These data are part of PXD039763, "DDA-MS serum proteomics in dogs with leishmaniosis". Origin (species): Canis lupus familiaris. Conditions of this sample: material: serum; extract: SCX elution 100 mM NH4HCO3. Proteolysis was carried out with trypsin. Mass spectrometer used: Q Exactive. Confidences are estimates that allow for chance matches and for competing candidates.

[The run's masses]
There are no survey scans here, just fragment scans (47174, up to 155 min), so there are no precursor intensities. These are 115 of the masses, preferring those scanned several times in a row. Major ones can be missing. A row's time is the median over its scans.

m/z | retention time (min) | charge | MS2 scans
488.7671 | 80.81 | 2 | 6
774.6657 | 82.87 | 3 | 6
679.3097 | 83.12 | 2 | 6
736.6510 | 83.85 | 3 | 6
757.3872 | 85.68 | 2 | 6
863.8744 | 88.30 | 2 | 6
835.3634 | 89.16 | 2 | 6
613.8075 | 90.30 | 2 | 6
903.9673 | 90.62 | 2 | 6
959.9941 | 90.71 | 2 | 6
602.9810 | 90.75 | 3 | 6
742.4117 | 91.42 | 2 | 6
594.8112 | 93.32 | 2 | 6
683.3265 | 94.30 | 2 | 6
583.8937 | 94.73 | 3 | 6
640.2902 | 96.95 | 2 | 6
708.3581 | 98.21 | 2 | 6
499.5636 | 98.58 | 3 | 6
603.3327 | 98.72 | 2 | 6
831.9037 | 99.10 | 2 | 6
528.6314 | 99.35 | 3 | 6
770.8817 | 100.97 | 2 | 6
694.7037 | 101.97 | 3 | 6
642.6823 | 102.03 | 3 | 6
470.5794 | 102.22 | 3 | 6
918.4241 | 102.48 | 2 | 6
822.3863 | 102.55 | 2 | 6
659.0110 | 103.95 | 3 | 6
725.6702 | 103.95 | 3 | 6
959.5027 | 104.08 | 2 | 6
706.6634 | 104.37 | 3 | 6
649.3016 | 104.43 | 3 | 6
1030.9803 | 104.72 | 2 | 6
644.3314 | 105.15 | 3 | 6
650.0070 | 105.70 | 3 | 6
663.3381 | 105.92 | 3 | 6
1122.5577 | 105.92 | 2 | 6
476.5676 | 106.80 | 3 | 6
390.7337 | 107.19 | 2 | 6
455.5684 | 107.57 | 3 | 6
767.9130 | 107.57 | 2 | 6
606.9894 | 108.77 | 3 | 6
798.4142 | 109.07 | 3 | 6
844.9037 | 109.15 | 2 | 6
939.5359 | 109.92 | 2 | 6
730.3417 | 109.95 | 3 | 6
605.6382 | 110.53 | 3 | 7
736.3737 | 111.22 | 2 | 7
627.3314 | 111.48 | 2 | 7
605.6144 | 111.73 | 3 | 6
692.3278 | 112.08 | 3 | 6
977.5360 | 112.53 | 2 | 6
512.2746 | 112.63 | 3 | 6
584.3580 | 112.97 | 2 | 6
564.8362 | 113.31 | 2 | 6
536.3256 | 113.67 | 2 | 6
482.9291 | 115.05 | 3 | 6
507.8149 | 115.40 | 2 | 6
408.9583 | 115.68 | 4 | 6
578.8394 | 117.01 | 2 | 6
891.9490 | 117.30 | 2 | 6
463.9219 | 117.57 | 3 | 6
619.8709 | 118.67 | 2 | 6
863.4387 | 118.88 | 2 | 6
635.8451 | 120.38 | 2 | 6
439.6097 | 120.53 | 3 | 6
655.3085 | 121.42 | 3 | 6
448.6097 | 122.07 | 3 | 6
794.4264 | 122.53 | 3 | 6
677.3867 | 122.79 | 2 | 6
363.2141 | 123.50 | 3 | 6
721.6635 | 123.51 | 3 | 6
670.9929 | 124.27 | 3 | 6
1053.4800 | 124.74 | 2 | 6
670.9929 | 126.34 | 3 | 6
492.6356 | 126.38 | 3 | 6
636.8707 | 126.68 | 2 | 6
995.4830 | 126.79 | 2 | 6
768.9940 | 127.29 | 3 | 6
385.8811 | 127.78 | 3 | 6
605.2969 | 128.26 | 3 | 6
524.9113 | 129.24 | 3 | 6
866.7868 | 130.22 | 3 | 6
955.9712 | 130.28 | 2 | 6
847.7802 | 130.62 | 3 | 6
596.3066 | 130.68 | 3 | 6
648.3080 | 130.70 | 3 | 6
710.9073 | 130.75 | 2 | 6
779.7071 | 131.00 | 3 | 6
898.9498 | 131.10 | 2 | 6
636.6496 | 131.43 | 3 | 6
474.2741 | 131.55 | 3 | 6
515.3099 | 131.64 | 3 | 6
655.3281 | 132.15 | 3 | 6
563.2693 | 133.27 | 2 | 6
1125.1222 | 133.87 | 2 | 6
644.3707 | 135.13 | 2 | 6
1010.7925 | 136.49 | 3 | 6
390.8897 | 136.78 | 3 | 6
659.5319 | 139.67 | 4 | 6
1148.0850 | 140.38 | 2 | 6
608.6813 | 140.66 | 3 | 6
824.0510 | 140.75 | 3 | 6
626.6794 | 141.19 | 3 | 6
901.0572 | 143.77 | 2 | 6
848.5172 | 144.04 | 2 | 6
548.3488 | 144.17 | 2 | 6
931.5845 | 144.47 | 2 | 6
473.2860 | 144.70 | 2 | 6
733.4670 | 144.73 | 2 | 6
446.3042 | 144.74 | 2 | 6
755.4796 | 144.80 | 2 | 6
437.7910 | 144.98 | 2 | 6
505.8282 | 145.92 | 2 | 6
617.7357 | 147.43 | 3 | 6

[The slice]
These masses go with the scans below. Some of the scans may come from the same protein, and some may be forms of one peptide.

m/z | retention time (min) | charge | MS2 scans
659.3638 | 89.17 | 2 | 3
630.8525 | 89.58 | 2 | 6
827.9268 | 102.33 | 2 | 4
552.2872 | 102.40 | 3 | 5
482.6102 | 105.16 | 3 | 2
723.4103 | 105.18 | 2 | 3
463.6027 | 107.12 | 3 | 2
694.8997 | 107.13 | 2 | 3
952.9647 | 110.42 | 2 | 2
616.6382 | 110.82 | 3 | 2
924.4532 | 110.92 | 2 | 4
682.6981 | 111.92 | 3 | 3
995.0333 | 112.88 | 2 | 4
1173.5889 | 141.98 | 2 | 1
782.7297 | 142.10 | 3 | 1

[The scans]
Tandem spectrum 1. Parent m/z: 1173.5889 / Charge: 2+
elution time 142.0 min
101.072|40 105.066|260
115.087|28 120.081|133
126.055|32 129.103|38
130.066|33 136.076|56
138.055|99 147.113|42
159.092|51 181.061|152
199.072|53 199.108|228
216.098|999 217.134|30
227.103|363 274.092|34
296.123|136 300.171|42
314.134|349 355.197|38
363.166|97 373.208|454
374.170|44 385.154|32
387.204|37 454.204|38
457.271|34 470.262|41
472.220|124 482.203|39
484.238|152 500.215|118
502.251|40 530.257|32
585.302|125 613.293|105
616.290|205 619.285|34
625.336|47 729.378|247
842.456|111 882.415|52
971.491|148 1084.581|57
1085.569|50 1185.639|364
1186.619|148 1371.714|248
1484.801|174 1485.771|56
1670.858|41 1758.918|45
Likeliest peptide: SQFPESWLWTIEILNEPEK
Confidence: firm, 99%
Matched peaks:
- Imm-Q, 101.072
- Imm-F, 120.081
- y1-H2O, 129.103
- y1, 147.113
- Imm-W, 159.092
- b2-NH3, 199.072
- internal PE-CO, 199.108
- b2, 216.098
- internal PE, 227.103
- internal PES-H2O, 296.123
- internal WL, 300.171
- internal PES, 314.134
- y3-H2O, 355.197
- b3, 363.166
- y3, 373.208
- internal FPE, 374.170
- internal SWL, 387.204
- internal EILN, 470.262
- y4-H2O, 484.238
- internal PESW, 500.215
- y4, 502.251
- internal WTIE, 530.257
- y5, 616.290
- y6, 729.378
- y7, 842.456
- y9, 1084.581
- y10, 1185.639
- y11, 1371.714
- y12, 1484.801

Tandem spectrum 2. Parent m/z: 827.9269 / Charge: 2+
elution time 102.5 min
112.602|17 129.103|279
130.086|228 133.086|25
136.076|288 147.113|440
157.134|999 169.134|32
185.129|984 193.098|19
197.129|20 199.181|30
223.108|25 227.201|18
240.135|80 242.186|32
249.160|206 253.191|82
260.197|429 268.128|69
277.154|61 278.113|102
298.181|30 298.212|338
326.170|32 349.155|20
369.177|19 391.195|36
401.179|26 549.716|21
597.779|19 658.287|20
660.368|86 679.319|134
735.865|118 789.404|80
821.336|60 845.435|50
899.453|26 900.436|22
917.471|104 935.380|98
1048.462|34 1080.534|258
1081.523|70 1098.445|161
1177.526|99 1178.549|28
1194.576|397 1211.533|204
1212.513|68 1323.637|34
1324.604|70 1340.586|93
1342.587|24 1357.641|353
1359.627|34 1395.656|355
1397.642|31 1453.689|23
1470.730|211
Likeliest peptide: AILYNYQEREDIK
Confidence: firm, 99%
Matched peaks:
- y1-H2O, 129.103
- y1-NH3, 130.086
- Imm-Y, 136.076
- y1, 147.113
- a2, 157.134
- b2, 185.129
- y2-H2O, 242.186
- internal LY-CO, 249.160
- y2, 260.197
- internal LY, 277.154
- internal YN, 278.113
- b3, 298.212
- internal LYN, 391.195
- internal RED, 401.179
- y5, 660.368
- y10^2+, 679.319
- y11^2+, 735.865
- y6, 789.404
- y7-H2O, 899.453
- y7-NH3, 900.436
- y7, 917.471
- y8, 1080.534
- y9, 1194.576
- y10, 1357.641
- b11, 1395.656
- y11-NH3, 1453.689
- y11, 1470.730

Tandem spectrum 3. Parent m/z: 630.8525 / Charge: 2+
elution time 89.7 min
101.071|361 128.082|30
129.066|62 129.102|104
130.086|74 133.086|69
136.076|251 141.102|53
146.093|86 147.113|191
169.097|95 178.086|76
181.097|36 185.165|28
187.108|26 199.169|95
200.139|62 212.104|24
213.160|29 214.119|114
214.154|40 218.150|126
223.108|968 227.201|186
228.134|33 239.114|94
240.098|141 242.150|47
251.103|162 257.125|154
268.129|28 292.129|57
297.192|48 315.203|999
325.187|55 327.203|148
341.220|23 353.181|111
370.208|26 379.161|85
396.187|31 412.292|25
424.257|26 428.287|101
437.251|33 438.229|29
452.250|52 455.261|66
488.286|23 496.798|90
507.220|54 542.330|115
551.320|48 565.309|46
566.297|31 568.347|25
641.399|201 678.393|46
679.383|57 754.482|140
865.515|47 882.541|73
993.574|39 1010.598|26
Likeliest peptide: SYQQIVNIPAK
Confidence: firm, 99%
Matched peaks:
- Imm-Q, 101.071
- y1-H2O, 129.102
- y1-NH3, 130.086
- Imm-Y, 136.076
- internal PA-CO, 141.102
- y1, 147.113
- internal PA, 169.097
- internal IV-CO, 185.165
- y2-H2O, 200.139
- internal IV, 213.160
- internal VN, 214.119
- internal QI-CO, 214.154
- y2, 218.150
- a2, 223.108
- internal NI, 228.134
- internal QI, 242.150
- b2, 251.103
- internal QQ, 257.125
- internal YQ, 292.129
- y3-H2O, 297.192
- y3, 315.203
- internal NIP, 325.187
- internal IVN, 327.203
- internal QIV, 341.220
- internal QQI, 370.208
- b3, 379.161
- internal VNIP, 424.257
- y4, 428.287
- internal QIVN, 455.261
- b4, 507.220
- y5, 542.330
- y6, 641.399
- y7, 754.482
- y8-NH3, 865.515
- y8, 882.541
- y9-NH3, 993.574
- y9, 1010.598

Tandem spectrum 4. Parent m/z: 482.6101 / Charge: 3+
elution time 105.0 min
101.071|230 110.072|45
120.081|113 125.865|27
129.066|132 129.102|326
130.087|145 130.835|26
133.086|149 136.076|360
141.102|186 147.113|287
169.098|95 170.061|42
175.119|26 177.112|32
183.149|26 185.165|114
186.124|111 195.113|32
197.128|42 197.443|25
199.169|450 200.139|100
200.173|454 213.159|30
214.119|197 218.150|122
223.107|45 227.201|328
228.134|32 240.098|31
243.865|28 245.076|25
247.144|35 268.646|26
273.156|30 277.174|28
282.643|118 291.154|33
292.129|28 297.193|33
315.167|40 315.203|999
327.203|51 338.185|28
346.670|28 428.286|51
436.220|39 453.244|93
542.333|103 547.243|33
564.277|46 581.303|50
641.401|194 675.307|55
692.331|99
Compared with scan 3, this peptide measures about 185.12 Da heavier. Recurring here: that scan's y1, y2, y3, y4, y5 and y6. Moved by the same mass: that scan's b2 to 436.220 (b3 here), b3 to 564.277 (b4 here), b4 to 692.331 (b5 here).
Likeliest peptide: (+57.02)-KSYQQIVNIPAK
Confidence: good, 85%
Matched peaks:
- Imm-Q, 101.071
- y1-H2O, 129.102
- y1-NH3, 130.087
- Imm-Y, 136.076
- internal PA-CO, 141.102
- y1, 147.113
- internal PA, 169.098
- internal IV-CO, 185.165
- b1, 186.124
- y2-H2O, 200.139
- internal IV, 213.159
- internal VN, 214.119
- y2, 218.150
- internal NI, 228.134
- b2, 273.156
- b4^2+, 282.643
- internal YQ, 292.129
- y3-H2O, 297.193
- y3, 315.203
- internal IVN, 327.203
- b5^2+, 346.670
- y4, 428.286
- b3, 436.220
- y5, 542.333
- b4, 564.277
- y6, 641.401
- b5-NH3, 675.307
- b5, 692.331

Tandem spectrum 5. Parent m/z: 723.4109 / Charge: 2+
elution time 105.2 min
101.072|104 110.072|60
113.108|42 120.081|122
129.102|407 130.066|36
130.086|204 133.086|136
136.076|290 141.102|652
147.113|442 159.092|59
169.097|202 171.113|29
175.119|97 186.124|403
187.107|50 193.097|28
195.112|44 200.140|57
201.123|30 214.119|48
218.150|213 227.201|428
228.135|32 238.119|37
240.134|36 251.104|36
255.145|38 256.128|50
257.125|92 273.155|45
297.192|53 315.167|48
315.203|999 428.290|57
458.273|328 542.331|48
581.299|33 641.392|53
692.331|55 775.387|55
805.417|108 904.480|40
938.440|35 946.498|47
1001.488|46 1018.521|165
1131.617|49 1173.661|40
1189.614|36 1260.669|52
Same neutral mass as scan 4, in a different charge state and at about the same time. A modification may sit on another residue here, which would move the fragments between the two sites. Shared peaks include that scan's b2, b5, y1, y2, y3, y4, y5 and y6.
Likeliest peptide: K(+57.02)SYQQIVNIPAK
Confidence: tentative, 60%
Alternative assignments: (+57.02)-KSYQQIVNIPAK (speculative, 25%)
The site of the modification is ambiguous.
Matched peaks, assuming the first:
- Imm-Q, 101.072
- y1-H2O, 129.102
- y1-NH3, 130.086
- Imm-Y, 136.076
- internal PA-CO, 141.102
- y1, 147.113
- internal PA, 169.097
- internal VN-CO, 186.124
- y2-H2O, 200.140
- y2-NH3, 201.123
- internal VN, 214.119
- y2, 218.150
- internal NI, 228.135
- internal SY, 251.104
- b2-H2O, 255.145
- b2-NH3, 256.128
- internal QQ, 257.125
- b2, 273.155
- y3-H2O, 297.192
- y3, 315.203
- y4, 428.290
- y5, 542.331
- y6, 641.392
- b5, 692.331
- b6, 805.417
- b7, 904.480
- b8-NH3, 1001.488
- b8, 1018.521
- b9, 1131.617
- y10, 1173.661

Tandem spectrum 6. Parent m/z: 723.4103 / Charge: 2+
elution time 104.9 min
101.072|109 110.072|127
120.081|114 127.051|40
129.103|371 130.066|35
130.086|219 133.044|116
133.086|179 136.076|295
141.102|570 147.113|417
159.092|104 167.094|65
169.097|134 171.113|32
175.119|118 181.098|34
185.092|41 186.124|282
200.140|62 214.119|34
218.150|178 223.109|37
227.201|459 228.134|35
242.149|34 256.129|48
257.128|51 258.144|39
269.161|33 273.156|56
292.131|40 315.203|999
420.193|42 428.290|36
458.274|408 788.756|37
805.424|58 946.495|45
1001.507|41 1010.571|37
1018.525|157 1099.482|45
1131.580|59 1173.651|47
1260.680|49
The same neutral mass as scan 4, at another charge and at about the same time. Recurring here: that scan's b1, b2, y1, y2, y3 and y4.
Likeliest peptide: (+57.02)-KSYQQIVNIPAK
Confidence: tentative, 50%
Alternative assignments: K(+57.02)SYQQIVNIPAK (tentative, 40%)
The site of the modification is ambiguous.
Matched peaks, assuming the first:
- Imm-Q, 101.072
- y1-H2O, 129.103
- y1-NH3, 130.086
- Imm-Y, 136.076
- internal PA-CO, 141.102
- y1, 147.113
- internal PA, 169.097
- b1, 186.124
- y2-H2O, 200.140
- internal VN, 214.119
- y2, 218.150
- internal NI, 228.134
- internal QI, 242.149
- b2-NH3, 256.129
- b2, 273.156
- internal YQ, 292.131
- y3, 315.203
- y4, 428.290
- b6, 805.424
- b8-NH3, 1001.507
- b8, 1018.525
- y10, 1173.651

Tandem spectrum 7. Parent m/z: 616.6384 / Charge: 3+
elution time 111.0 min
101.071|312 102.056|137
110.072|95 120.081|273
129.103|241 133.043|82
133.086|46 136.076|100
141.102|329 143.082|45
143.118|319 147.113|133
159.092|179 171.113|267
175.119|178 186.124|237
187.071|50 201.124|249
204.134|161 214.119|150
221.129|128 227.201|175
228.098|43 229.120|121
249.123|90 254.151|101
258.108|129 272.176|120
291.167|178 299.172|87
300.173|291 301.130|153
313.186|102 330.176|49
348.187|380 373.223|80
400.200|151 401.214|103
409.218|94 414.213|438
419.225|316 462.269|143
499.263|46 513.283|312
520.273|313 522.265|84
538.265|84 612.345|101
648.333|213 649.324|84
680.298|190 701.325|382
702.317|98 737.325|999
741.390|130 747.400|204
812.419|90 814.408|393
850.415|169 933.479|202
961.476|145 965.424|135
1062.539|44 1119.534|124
Likeliest peptide: IWNVVEAADIGC(+57.02)TAGSGK
Confidence: firm, 99%
Matched peaks:
- Imm-E, 102.056
- y1-H2O, 129.103
- Imm-C(cam), 133.043
- internal AA, 143.082
- internal IG-CO, 143.118
- y1, 147.113
- Imm-W, 159.092
- internal IG, 171.113
- y2-H2O, 186.124
- internal AD, 187.071
- internal VE-CO, 201.124
- y2, 204.134
- internal NV, 214.119
- internal VE, 229.120
- internal AAD, 258.108
- a2, 272.176
- y3, 291.167
- b2, 300.173
- internal WN, 301.130
- internal NVV, 313.186
- y4-H2O, 330.176
- y4, 348.187
- internal WNV, 400.200
- y5-H2O, 401.214
- b3, 414.213
- y5, 419.225
- internal WNVV, 499.263
- b4, 513.283
- y6, 520.273
- b5, 612.345
- y7, 680.298
- y8, 737.325
- b6, 741.390
- b7, 812.419
- y9, 850.415
- y10, 965.424

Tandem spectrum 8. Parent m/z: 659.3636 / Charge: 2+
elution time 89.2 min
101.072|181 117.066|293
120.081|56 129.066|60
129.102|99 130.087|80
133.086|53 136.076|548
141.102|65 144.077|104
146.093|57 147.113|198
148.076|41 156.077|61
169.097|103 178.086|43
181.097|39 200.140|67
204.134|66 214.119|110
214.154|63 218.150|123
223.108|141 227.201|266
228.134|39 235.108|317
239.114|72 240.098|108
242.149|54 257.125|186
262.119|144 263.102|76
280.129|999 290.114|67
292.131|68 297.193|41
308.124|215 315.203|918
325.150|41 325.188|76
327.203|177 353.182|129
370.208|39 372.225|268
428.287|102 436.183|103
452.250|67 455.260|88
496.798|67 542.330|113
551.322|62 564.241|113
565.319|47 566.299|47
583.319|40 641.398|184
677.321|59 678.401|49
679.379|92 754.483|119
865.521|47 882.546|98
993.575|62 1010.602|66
Against scan 3, this peptide measures about 57.02 Da heavier. Shared peaks include that scan's y2, y3, y4, y5, y6, y7, y8 and y9. Moved by the same mass: scan 3's b2 to 308.124, b3 to 436.183, b4 to 564.241.
Likeliest peptide: (+57.02)-SYQQIVNIPAK
Confidence: fair, 70%
Matched peaks:
- Imm-Q, 101.072
- a1, 117.066
- y1-H2O, 129.102
- y1-NH3, 130.087
- Imm-Y, 136.076
- internal PA-CO, 141.102
- y1, 147.113
- internal PA, 169.097
- y2-H2O, 200.140
- internal VN, 214.119
- internal QI-CO, 214.154
- y2, 218.150
- internal NI, 228.134
- internal QI, 242.149
- internal QQ, 257.125
- a2, 280.129
- b2-H2O, 290.114
- internal YQ, 292.131
- y3-H2O, 297.193
- b2, 308.124
- y3, 315.203
- internal NIP, 325.188
- internal IVN, 327.203
- internal QQI, 370.208
- y4, 428.287
- b3, 436.183
- internal QIVN, 455.260
- y5, 542.330
- b4, 564.241
- y6, 641.398
- b5, 677.321
- y7, 754.483
- y8-NH3, 865.521
- y8, 882.546
- y9-NH3, 993.575
- y9, 1010.602

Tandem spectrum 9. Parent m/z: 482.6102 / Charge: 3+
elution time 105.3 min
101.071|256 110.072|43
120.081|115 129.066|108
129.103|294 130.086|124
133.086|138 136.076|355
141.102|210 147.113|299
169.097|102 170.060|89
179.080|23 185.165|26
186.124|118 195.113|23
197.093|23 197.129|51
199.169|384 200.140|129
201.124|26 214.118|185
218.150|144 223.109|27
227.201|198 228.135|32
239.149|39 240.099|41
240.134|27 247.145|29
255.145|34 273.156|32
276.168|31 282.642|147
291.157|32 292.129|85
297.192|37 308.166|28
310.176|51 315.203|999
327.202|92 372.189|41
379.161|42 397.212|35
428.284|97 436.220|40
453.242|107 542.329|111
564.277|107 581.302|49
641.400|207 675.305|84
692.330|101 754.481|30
Same precursor as scan 4 and at about the same time. Shared peaks include scan 4's b4^2+, b5, y1, y2, y3, y4, y5 and y6.
Likeliest peptide: (+57.02)-KSYQQIVNIPAK
Confidence: good, 85%
Matched peaks:
- Imm-Q, 101.071
- y1-H2O, 129.103
- y1-NH3, 130.086
- Imm-Y, 136.076
- internal PA-CO, 141.102
- y1, 147.113
- internal PA, 169.097
- b1, 186.124
- y2-H2O, 200.140
- y2-NH3, 201.124
- internal VN, 214.118
- y2, 218.150
- internal NI, 228.135
- b2-H2O, 255.145
- b2, 273.156
- b4^2+, 282.642
- internal YQ, 292.129
- y3-H2O, 297.192
- y3, 315.203
- internal IVN, 327.202
- internal SYQ, 379.161
- y4, 428.284
- b3, 436.220
- y5, 542.329
- b4, 564.277
- y6, 641.400
- b5-NH3, 675.305
- b5, 692.330
- y7, 754.481

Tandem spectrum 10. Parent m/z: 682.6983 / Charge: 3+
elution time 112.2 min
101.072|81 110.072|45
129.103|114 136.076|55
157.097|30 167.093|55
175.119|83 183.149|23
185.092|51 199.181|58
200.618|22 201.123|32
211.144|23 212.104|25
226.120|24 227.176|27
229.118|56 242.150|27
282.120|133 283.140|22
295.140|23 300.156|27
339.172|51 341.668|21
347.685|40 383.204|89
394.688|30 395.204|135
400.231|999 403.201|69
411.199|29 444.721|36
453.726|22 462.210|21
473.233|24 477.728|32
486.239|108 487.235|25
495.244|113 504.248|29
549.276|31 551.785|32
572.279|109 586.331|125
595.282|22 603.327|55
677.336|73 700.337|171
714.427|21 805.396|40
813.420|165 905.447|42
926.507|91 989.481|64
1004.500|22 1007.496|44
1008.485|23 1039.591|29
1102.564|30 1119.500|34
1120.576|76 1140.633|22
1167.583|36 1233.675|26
Likeliest peptide: SH(+57.02)LPGQQTTLIIQGDPGAR
Confidence: tentative, 50%
Alternative assignments: (+57.02)-SHLPGQQTTLIIQGDPGAR (speculative, 25%)
The site of the modification is ambiguous.
Matched peaks, assuming the first:
- Imm-Q, 101.072
- Imm-H, 110.072
- y1, 175.119
- internal LP-CO, 183.149
- internal LI-CO, 199.181
- y4^2+, 200.618
- internal LP, 211.144
- internal PGA, 226.120
- internal LI, 227.176
- internal IQ, 242.150
- b2, 282.120
- internal PGQ, 283.140
- b6^2+, 339.172
- y7-H2O^2+, 341.668
- y4-NH3, 383.204
- b7-NH3^2+, 394.688
- b3, 395.204
- y4, 400.231
- b7^2+, 403.201
- internal PGQQ, 411.199
- b8-H2O^2+, 444.721
- b8^2+, 453.726
- b9-H2O^2+, 495.244
- b9^2+, 504.248
- b5, 549.276
- b10-H2O^2+, 551.785
- y6, 572.279
- b6, 677.336
- y7, 700.337
- b7, 805.396
- y8, 813.420
- y9, 926.507
- b9-H2O, 989.481
- b9, 1007.496
- y10, 1039.591
- b10-H2O, 1102.564
- b10, 1120.576
- y11, 1140.633

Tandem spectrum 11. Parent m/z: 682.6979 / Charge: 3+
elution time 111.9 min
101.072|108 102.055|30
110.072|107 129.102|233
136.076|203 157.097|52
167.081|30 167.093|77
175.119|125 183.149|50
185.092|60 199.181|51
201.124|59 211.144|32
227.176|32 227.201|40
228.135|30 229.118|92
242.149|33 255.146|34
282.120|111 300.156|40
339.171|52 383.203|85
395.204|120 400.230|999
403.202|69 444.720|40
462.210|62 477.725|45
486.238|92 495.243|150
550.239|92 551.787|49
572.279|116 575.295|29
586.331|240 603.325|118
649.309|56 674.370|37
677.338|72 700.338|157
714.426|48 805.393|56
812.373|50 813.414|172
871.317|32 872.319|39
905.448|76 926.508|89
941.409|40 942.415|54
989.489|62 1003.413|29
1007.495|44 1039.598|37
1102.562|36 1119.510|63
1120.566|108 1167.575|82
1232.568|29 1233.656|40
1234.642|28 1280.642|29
Likeliest peptide: SH(+57.02)LPGQQTTLIIQGDPGAR
Confidence: tentative, 40%
Alternative assignments: (+57.02)-SHLPGQQTTLIIQGDPGAR (speculative, 30%)
The site of the modification is ambiguous.
Matched peaks, assuming the first:
- Imm-Q, 101.072
- Imm-H, 110.072
- y1, 175.119
- internal LP-CO, 183.149
- internal LI-CO, 199.181
- internal LP, 211.144
- internal LI, 227.176
- internal IQ, 242.149
- b2, 282.120
- b6^2+, 339.171
- y4-NH3, 383.203
- b3, 395.204
- y4, 400.230
- b7^2+, 403.202
- b8-H2O^2+, 444.720
- b9-H2O^2+, 495.243
- b10-H2O^2+, 551.787
- y6, 572.279
- b6, 677.338
- y7, 700.338
- b7, 805.393
- y8, 813.414
- y9, 926.508
- b9-H2O, 989.489
- b9, 1007.495
- y10, 1039.598
- b10-H2O, 1102.562
- b10, 1120.566
- b11, 1233.656

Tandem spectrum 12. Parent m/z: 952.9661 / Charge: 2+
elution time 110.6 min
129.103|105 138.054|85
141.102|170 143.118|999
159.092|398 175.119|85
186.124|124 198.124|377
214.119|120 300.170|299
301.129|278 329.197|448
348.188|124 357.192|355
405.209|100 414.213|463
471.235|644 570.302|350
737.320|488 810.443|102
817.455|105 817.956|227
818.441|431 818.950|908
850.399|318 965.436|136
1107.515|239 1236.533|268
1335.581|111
Compared with scan 7, the neutral mass is about 57.02 Da heavier. Shared peaks include that scan's y4, y8, y9 and y10. Moved by the same mass: scan 7's b2 to 357.192, b3 to 471.235, b4 to 570.302.
Likeliest peptide: (+57.02)-IWNVVEAADIGC(+57.02)TAGSGK
Confidence: fair, 70%
Matched peaks:
- y1-H2O, 129.103
- a1, 143.118
- Imm-W, 159.092
- y2-H2O, 186.124
- internal NV, 214.119
- internal WN, 301.129
- a2, 329.197
- y4, 348.188
- b2, 357.192
- b3, 471.235
- b4, 570.302
- y8, 737.320
- y9, 850.399
- y10, 965.436
- y12, 1107.515

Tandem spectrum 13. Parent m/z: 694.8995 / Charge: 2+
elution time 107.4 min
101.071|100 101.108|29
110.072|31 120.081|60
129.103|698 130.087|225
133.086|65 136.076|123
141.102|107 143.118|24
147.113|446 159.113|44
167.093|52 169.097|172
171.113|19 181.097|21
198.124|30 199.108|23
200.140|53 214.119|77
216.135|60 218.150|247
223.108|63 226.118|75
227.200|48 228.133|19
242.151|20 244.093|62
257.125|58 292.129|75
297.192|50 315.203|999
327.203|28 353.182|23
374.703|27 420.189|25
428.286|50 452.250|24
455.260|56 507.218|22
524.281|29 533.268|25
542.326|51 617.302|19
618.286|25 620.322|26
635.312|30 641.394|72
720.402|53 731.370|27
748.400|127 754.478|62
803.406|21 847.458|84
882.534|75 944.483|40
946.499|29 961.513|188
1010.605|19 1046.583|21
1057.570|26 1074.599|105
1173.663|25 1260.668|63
Against scan 4, this peptide measures about 57.02 Da lighter. Shared peaks include scan 4's y1, y2, y3, y4, y5 and y6. Moved by the same mass: that scan's b2 to 216.135, b5 to 635.312.
Likeliest peptide: KSYQQIVNIPAK
Confidence: firm, 99%
Matched peaks:
- Imm-Q, 101.071
- a1, 101.108
- y1-H2O, 129.103
- y1-NH3, 130.087
- Imm-Y, 136.076
- internal PA-CO, 141.102
- y1, 147.113
- internal PA, 169.097
- b2-H2O, 198.124
- b2-NH3, 199.108
- y2-H2O, 200.140
- internal VN, 214.119
- b2, 216.135
- y2, 218.150
- internal NI, 228.133
- internal QI, 242.151
- internal QQ, 257.125
- internal YQ, 292.129
- y3-H2O, 297.192
- y3, 315.203
- internal IVN, 327.203
- b6^2+, 374.703
- internal YQQ, 420.189
- y4, 428.286
- internal QIVN, 455.260
- internal SYQQ, 507.218
- internal YQQI, 533.268
- y5, 542.326
- b5-H2O, 617.302
- b5-NH3, 618.286
- b5, 635.312
- y6, 641.394
- a6, 720.402
- b6-NH3, 731.370
- b6, 748.400
- y7, 754.478
- b7, 847.458
- y8, 882.534
- b8-NH3, 944.483
- b8, 961.513
- y9, 1010.605
- b9-NH3, 1057.570
- b9, 1074.599
- y10, 1173.663

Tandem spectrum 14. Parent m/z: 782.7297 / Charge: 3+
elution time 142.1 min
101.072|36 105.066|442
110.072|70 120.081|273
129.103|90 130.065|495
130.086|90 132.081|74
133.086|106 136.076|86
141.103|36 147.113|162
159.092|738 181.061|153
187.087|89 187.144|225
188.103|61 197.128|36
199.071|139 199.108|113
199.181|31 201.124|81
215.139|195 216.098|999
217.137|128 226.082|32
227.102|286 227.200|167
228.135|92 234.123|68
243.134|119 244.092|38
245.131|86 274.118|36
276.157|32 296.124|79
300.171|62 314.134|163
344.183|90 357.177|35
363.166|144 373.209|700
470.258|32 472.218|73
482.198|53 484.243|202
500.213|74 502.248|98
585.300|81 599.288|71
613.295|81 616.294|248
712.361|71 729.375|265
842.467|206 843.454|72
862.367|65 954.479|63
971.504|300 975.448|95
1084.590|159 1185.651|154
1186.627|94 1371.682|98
The same neutral mass as scan 1, in a different charge state and at about the same time. Shared peaks include scan 1's y1, y3, y4, y5, y6, y7, y9 and y10.
Likeliest peptide: SQFPESWLWTIEILNEPEK
Confidence: firm, 99%
Matched peaks:
- Imm-Q, 101.072
- Imm-F, 120.081
- y1-H2O, 129.103
- y1-NH3, 130.086
- y1, 147.113
- Imm-W, 159.092
- internal TI-CO, 187.144
- a2, 188.103
- internal TI-H2O, 197.128
- b2-NH3, 199.071
- internal PE-CO, 199.108
- internal TI, 215.139
- b2, 216.098
- internal NE-H2O, 226.082
- internal PE, 227.102
- internal LN, 228.135
- internal IE, 243.134
- internal NE, 244.092
- internal SW, 274.118
- y2, 276.157
- internal PES-H2O, 296.124
- internal WL, 300.171
- internal PES, 314.134
- internal TIE, 344.183
- internal LNE, 357.177
- b3, 363.166
- y3, 373.209
- internal EILN, 470.258
- y4-H2O, 484.243
- internal PESW, 500.213
- y4, 502.248
- internal PESWL, 613.295
- y5, 616.294
- y6-NH3, 712.361
- y6, 729.375
- y7, 842.467
- b7, 862.367
- y8-NH3, 954.479
- y8, 971.504
- b8, 975.448
- y9, 1084.590
- y10, 1185.651

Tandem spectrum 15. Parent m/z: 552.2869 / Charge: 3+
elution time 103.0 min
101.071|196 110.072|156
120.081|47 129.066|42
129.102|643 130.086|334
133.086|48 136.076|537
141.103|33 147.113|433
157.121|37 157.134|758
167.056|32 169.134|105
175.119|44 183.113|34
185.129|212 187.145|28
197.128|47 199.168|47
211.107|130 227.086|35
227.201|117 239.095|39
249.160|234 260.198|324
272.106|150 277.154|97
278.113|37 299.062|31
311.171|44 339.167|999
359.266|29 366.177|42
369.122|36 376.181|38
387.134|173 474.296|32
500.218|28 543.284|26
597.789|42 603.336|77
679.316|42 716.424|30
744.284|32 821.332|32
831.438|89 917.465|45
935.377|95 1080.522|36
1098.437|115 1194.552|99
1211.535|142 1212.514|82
The same neutral mass as scan 2, in a different charge state and at about the same time. Shared peaks include scan 2's b2, y1, y2, y7, y8, y9 and y10^2+.
Likeliest peptide: AILYNYQEREDIK
Confidence: firm, 99%
Matched peaks:
- Imm-Q, 101.071
- y1-H2O, 129.102
- y1-NH3, 130.086
- Imm-Y, 136.076
- y1, 147.113
- a2, 157.134
- b2, 185.129
- y2, 260.198
- y9^2+, 597.789
- y10^2+, 679.316
- y7, 917.465
- y8, 1080.522
- y9, 1194.552

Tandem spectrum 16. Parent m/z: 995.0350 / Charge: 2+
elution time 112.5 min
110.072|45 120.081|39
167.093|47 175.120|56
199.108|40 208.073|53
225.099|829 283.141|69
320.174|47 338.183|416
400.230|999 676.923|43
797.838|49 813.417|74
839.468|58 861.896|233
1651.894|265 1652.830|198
Likeliest peptide: SHLPGQQTTLIIQGDPGAR
Confidence: good, 90%
Matched peaks:
- Imm-H, 110.072
- y1, 175.120
- b2, 225.099
- internal PGQ, 283.141
- b3-H2O, 320.174
- b3, 338.183
- y4, 400.230
- y8, 813.417
- y16, 1651.894

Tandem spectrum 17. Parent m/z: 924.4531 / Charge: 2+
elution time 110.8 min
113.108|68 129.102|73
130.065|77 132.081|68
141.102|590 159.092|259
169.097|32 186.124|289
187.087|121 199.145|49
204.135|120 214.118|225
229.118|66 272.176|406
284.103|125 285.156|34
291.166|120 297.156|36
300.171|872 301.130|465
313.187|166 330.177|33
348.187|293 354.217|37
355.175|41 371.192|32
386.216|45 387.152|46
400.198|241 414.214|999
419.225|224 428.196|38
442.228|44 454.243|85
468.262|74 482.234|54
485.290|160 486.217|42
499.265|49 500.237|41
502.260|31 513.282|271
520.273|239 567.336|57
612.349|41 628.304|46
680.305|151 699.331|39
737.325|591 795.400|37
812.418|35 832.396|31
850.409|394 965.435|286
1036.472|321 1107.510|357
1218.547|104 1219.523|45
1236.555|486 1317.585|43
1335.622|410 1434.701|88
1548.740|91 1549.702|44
Same neutral mass as scan 7, at another charge and at about the same time. Recurring here: that scan's y3, y4, y5, y6, y7, y8, y9 and y10.
Likeliest peptide: IWNVVEAADIGC(+57.02)TAGSGK
Confidence: firm, 99%
Matched peaks:
- y1-H2O, 129.102
- Imm-W, 159.092
- y2-H2O, 186.124
- internal VV, 199.145
- y2, 204.135
- internal NV, 214.118
- internal VE, 229.118
- a2, 272.176
- y3, 291.166
- b2, 300.171
- internal WN, 301.130
- internal NVV, 313.187
- y4-H2O, 330.177
- y4, 348.187
- internal VEAA, 371.192
- a3, 386.216
- internal EAAD, 387.152
- internal WNV, 400.198
- b3, 414.214
- y5, 419.225
- internal NVVE, 442.228
- a4, 485.290
- internal WNVV, 499.265
- y6-H2O, 502.260
- b4, 513.282
- y6, 520.273
- b5, 612.349
- y7, 680.305
- y8, 737.325
- b7-NH3, 795.400
- y9-H2O, 832.396
- y9, 850.409
- y10, 965.435
- y11, 1036.472
- y12, 1107.510
- y13-H2O, 1218.547
- y13-NH3, 1219.523
- y13, 1236.555
- y14, 1335.622
- y15, 1434.701
- y16, 1548.740

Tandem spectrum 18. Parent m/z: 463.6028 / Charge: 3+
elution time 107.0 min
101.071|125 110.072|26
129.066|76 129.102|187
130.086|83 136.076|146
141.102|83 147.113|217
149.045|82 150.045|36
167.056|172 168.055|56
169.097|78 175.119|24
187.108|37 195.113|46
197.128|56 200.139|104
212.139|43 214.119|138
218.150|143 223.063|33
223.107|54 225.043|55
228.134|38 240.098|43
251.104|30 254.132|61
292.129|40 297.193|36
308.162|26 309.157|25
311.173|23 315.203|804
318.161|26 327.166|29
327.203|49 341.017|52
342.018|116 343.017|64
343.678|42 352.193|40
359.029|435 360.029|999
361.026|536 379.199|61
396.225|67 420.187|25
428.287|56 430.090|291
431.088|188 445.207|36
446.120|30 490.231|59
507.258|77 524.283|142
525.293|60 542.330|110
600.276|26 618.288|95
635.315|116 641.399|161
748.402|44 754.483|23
The same neutral mass as scan 13, in a different charge state and at about the same time. Shared peaks include scan 13's b6, y1, y2, y3, y4, y5, y6 and y7.
Likeliest peptide: KSYQQIVNIPAK
Confidence: firm, 99%
Matched peaks:
- Imm-Q, 101.071
- y1-H2O, 129.102
- y1-NH3, 130.086
- Imm-Y, 136.076
- y1, 147.113
- y2-H2O, 200.139
- y2, 218.150
- b4^2+, 254.132
- y3-H2O, 297.193
- b5-H2O^2+, 309.157
- y3, 315.203
- b5^2+, 318.161
- internal IVN, 327.203
- b3, 379.199
- internal NIPA, 396.225
- internal YQQ, 420.187
- y4, 428.287
- b4-NH3, 490.231
- b4, 507.258
- y5, 542.330
- b5-NH3, 618.288
- b5, 635.315
- y6, 641.399
- b6, 748.402
- y7, 754.483

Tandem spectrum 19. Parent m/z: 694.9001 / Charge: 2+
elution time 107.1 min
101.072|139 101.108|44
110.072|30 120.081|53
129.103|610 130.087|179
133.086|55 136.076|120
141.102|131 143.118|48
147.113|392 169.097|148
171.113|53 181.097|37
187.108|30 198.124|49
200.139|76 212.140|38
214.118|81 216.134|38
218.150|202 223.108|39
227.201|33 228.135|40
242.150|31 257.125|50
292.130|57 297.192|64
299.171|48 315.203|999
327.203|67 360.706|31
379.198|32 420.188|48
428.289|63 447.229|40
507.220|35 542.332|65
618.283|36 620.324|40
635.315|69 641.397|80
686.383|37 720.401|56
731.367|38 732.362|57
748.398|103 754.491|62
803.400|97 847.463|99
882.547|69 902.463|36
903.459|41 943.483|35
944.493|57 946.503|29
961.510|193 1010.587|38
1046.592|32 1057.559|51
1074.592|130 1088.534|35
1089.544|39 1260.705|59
The same neutral mass as scan 18, in a different charge state and at about the same time. The peaks in common include that scan's b6, y1, y2, y3, y4, y5, y6 and y7.
Likeliest peptide: KSYQQIVNIPAK
Confidence: firm, 99%
Matched peaks:
- Imm-Q, 101.072
- a1, 101.108
- y1-H2O, 129.103
- y1-NH3, 130.087
- Imm-Y, 136.076
- internal PA-CO, 141.102
- y1, 147.113
- internal PA, 169.097
- b2-H2O, 198.124
- y2-H2O, 200.139
- internal VN, 214.118
- b2, 216.134
- y2, 218.150
- internal NI, 228.135
- internal QI, 242.150
- internal QQ, 257.125
- internal YQ, 292.130
- y3-H2O, 297.192
- y3, 315.203
- internal IVN, 327.203
- b3, 379.198
- internal YQQ, 420.188
- y4, 428.289
- internal SYQQ, 507.220
- y5, 542.332
- b5-NH3, 618.283
- b5, 635.315
- y6, 641.397
- parent-NH3^2+, 686.383
- a6, 720.401
- b6-NH3, 731.367
- b6, 748.398
- y7, 754.491
- b7, 847.463
- y8, 882.547
- b8-NH3, 944.493
- b8, 961.510
- y9, 1010.587
- b9-NH3, 1057.559
- b9, 1074.592
- y11, 1260.705

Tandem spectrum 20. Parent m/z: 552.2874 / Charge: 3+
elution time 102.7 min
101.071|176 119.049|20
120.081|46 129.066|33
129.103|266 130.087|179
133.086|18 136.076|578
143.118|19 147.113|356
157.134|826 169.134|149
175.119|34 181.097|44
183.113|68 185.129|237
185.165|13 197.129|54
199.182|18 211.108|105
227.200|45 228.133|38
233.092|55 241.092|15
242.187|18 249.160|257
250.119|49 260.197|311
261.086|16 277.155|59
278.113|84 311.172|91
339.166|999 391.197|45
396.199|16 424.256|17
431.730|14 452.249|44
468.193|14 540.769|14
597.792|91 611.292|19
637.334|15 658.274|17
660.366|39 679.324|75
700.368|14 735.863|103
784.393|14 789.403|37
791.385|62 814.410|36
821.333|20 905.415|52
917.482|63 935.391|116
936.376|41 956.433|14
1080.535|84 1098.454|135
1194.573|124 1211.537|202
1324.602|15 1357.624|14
The same neutral mass as scan 2, in a different charge state and at about the same time. The peaks in common include scan 2's y2, y5, y6, y8, y9, y10, y10^2+ and y11^2+.
Likeliest peptide: AILYNYQEREDIK
Confidence: firm, 99%
Matched peaks:
- Imm-Q, 101.071
- y1-H2O, 129.103
- y1-NH3, 130.087
- Imm-Y, 136.076
- y1, 147.113
- a2, 157.134
- b2, 185.129
- y2-H2O, 242.187
- internal LY-CO, 249.160
- internal YN-CO, 250.119
- y2, 260.197
- internal LY, 277.155
- internal YN, 278.113
- internal LYN, 391.197
- y8^2+, 540.769
- y9^2+, 597.792
- y5, 660.366
- y10^2+, 679.324
- y11^2+, 735.863
- y6, 789.403
- y8, 1080.535
- y9, 1194.573
- y10, 1357.624

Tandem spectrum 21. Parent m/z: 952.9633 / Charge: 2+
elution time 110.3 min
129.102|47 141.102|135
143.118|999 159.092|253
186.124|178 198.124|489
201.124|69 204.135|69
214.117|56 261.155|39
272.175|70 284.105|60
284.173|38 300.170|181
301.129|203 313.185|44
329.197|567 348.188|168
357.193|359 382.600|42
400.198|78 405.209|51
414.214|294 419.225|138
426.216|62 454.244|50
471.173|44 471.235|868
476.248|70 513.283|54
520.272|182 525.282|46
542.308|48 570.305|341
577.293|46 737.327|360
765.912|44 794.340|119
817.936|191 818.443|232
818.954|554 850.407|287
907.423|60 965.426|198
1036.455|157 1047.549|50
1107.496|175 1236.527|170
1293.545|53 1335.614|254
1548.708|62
Against scan 7, this peptide measures about 57.02 Da heavier. Recurring here: that scan's y2, y4, y5, y6, y8, y9 and y10. Shifted by that mass: that scan's b2 to 357.193, b3 to 471.235, b4 to 570.305.
Likeliest peptide: (+57.02)-IWNVVEAADIGC(+57.02)TAGSGK
Confidence: fair, 70%
Matched peaks:
- y1-H2O, 129.102
- a1, 143.118
- Imm-W, 159.092
- y2-H2O, 186.124
- y2, 204.135
- internal NV, 214.117
- internal WN, 301.129
- internal NVV, 313.185
- a2, 329.197
- y4, 348.188
- b2, 357.193
- internal WNV, 400.198
- y5, 419.225
- b3, 471.235
- y6, 520.272
- a4, 542.308
- b4, 570.305
- y8, 737.327
- y9, 850.407
- y10, 965.426
- y11, 1036.455
- y12, 1107.496
- y14, 1335.614
- y16, 1548.708

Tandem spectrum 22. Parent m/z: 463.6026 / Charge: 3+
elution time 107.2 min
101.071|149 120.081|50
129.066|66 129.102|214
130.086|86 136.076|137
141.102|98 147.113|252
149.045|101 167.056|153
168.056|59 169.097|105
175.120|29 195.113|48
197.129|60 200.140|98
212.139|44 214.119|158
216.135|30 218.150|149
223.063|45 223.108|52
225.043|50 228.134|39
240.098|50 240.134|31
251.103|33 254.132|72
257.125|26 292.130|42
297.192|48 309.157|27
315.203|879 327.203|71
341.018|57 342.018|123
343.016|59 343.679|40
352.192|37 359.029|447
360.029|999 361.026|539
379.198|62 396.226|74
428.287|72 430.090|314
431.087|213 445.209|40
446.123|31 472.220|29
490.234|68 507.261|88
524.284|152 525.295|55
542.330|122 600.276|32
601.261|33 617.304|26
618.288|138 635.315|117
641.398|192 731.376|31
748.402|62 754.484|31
The same neutral mass as scan 19, at another charge and at about the same time. The peaks in common include that scan's b6, y1, y2, y3, y4, y5, y6 and y7.
Likeliest peptide: KSYQQIVNIPAK
Confidence: firm, 99%
Matched peaks:
- Imm-Q, 101.071
- y1-H2O, 129.102
- y1-NH3, 130.086
- Imm-Y, 136.076
- y1, 147.113
- y2-H2O, 200.140
- b2, 216.135
- y2, 218.150
- b4^2+, 254.132
- y3-H2O, 297.192
- b5-H2O^2+, 309.157
- y3, 315.203
- internal IVN, 327.203
- b3, 379.198
- internal NIPA, 396.226
- y4, 428.287
- b4-NH3, 490.234
- b4, 507.261
- y5, 542.330
- b5-H2O, 617.304
- b5-NH3, 618.288
- b5, 635.315
- y6, 641.398
- b6-NH3, 731.376
- b6, 748.402
- y7, 754.484

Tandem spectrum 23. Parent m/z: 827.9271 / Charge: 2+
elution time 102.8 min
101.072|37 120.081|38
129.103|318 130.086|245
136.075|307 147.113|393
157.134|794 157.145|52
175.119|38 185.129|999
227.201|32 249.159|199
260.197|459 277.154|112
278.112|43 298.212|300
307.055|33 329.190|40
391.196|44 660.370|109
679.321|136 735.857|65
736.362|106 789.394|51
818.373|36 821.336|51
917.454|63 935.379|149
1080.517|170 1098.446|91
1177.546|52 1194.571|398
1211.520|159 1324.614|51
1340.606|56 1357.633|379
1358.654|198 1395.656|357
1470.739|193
Same precursor as scan 2 and at about the same time. The peaks in common include that scan's y5, y7, y8, y9, y10, y10^2+, y11 and y11^2+.
Likeliest peptide: AILYNYQEREDIK
Confidence: firm, 99%
Matched peaks:
- Imm-Q, 101.072
- y1-H2O, 129.103
- y1-NH3, 130.086
- Imm-Y, 136.075
- y1, 147.113
- a2, 157.134
- b2, 185.129
- internal LY-CO, 249.159
- y2, 260.197
- internal LY, 277.154
- internal YN, 278.112
- b3, 298.212
- internal LYN, 391.196
- y5, 660.370
- y10^2+, 679.321
- y11^2+, 735.857
- y11^2+ iso1, 736.362
- y7, 917.454
- y8, 1080.517
- y9-NH3, 1177.546
- y9, 1194.571
- y10-NH3, 1340.606
- y10, 1357.633
- b11, 1395.656
- y11, 1470.739

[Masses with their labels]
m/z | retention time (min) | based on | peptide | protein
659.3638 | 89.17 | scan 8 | (+57.02)-SYQQIVNIPAK (uncertain) | Complement C3 (A0A8C0NYP3), if the peptide is right
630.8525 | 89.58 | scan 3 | SYQQIVNIPAK | Complement C3 (A0A8C0NYP3)
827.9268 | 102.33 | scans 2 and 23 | AILYNYQEREDIK | Complement C3 (A0A8C0NYP3)
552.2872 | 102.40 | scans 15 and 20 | AILYNYQEREDIK | Complement C3 (A0A8C0NYP3)
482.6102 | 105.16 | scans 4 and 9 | (+57.02)-KSYQQIVNIPAK | Complement C3 (A0A8C0NYP3)
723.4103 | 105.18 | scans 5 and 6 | K(+57.02)SYQQIVNIPAK (site uncertain) | Complement C3 (A0A8C0NYP3)
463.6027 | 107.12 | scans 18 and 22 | KSYQQIVNIPAK | Complement C3 (A0A8C0NYP3)
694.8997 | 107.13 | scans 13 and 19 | KSYQQIVNIPAK | Complement C3 (A0A8C0NYP3)
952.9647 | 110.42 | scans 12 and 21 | (+57.02)-IWNVVEAADIGC(+57.02)TAGSGK (uncertain) | Complement C3 (A0A8C0NYP3), if the peptide is right
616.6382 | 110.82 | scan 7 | IWNVVEAADIGC(+57.02)TAGSGK | Complement C3 (A0A8C0NYP3)
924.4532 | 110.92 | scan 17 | IWNVVEAADIGC(+57.02)TAGSGK | Complement C3 (A0A8C0NYP3)
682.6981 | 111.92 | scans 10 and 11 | SH(+57.02)LPGQQTTLIIQGDPGAR (uncertain) | Complement C3 (A0A8C0NYP3), if the peptide is right
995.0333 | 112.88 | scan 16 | SHLPGQQTTLIIQGDPGAR | Complement C3 (A0A8C0NYP3)
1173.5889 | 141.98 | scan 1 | SQFPESWLWTIEILNEPEK | Complement C3 (A0A8C0NYP3)
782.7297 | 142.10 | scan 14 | SQFPESWLWTIEILNEPEK | Complement C3 (A0A8C0NYP3)

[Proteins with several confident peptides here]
- Scans 1, 2, 3, 4, 5, 6, 7, 9, 13, 14, 15, 16, 17, 18, 19, 20, 22 and 23: 6 peptides of Complement C3 (C3, A0A8C0NYP3). These scans cover residues 622-640, 664-681, 815-833, 899-911 and 930-941 of its 1713 residues. Scans 8, 10, 11, 12 and 21 may belong here too.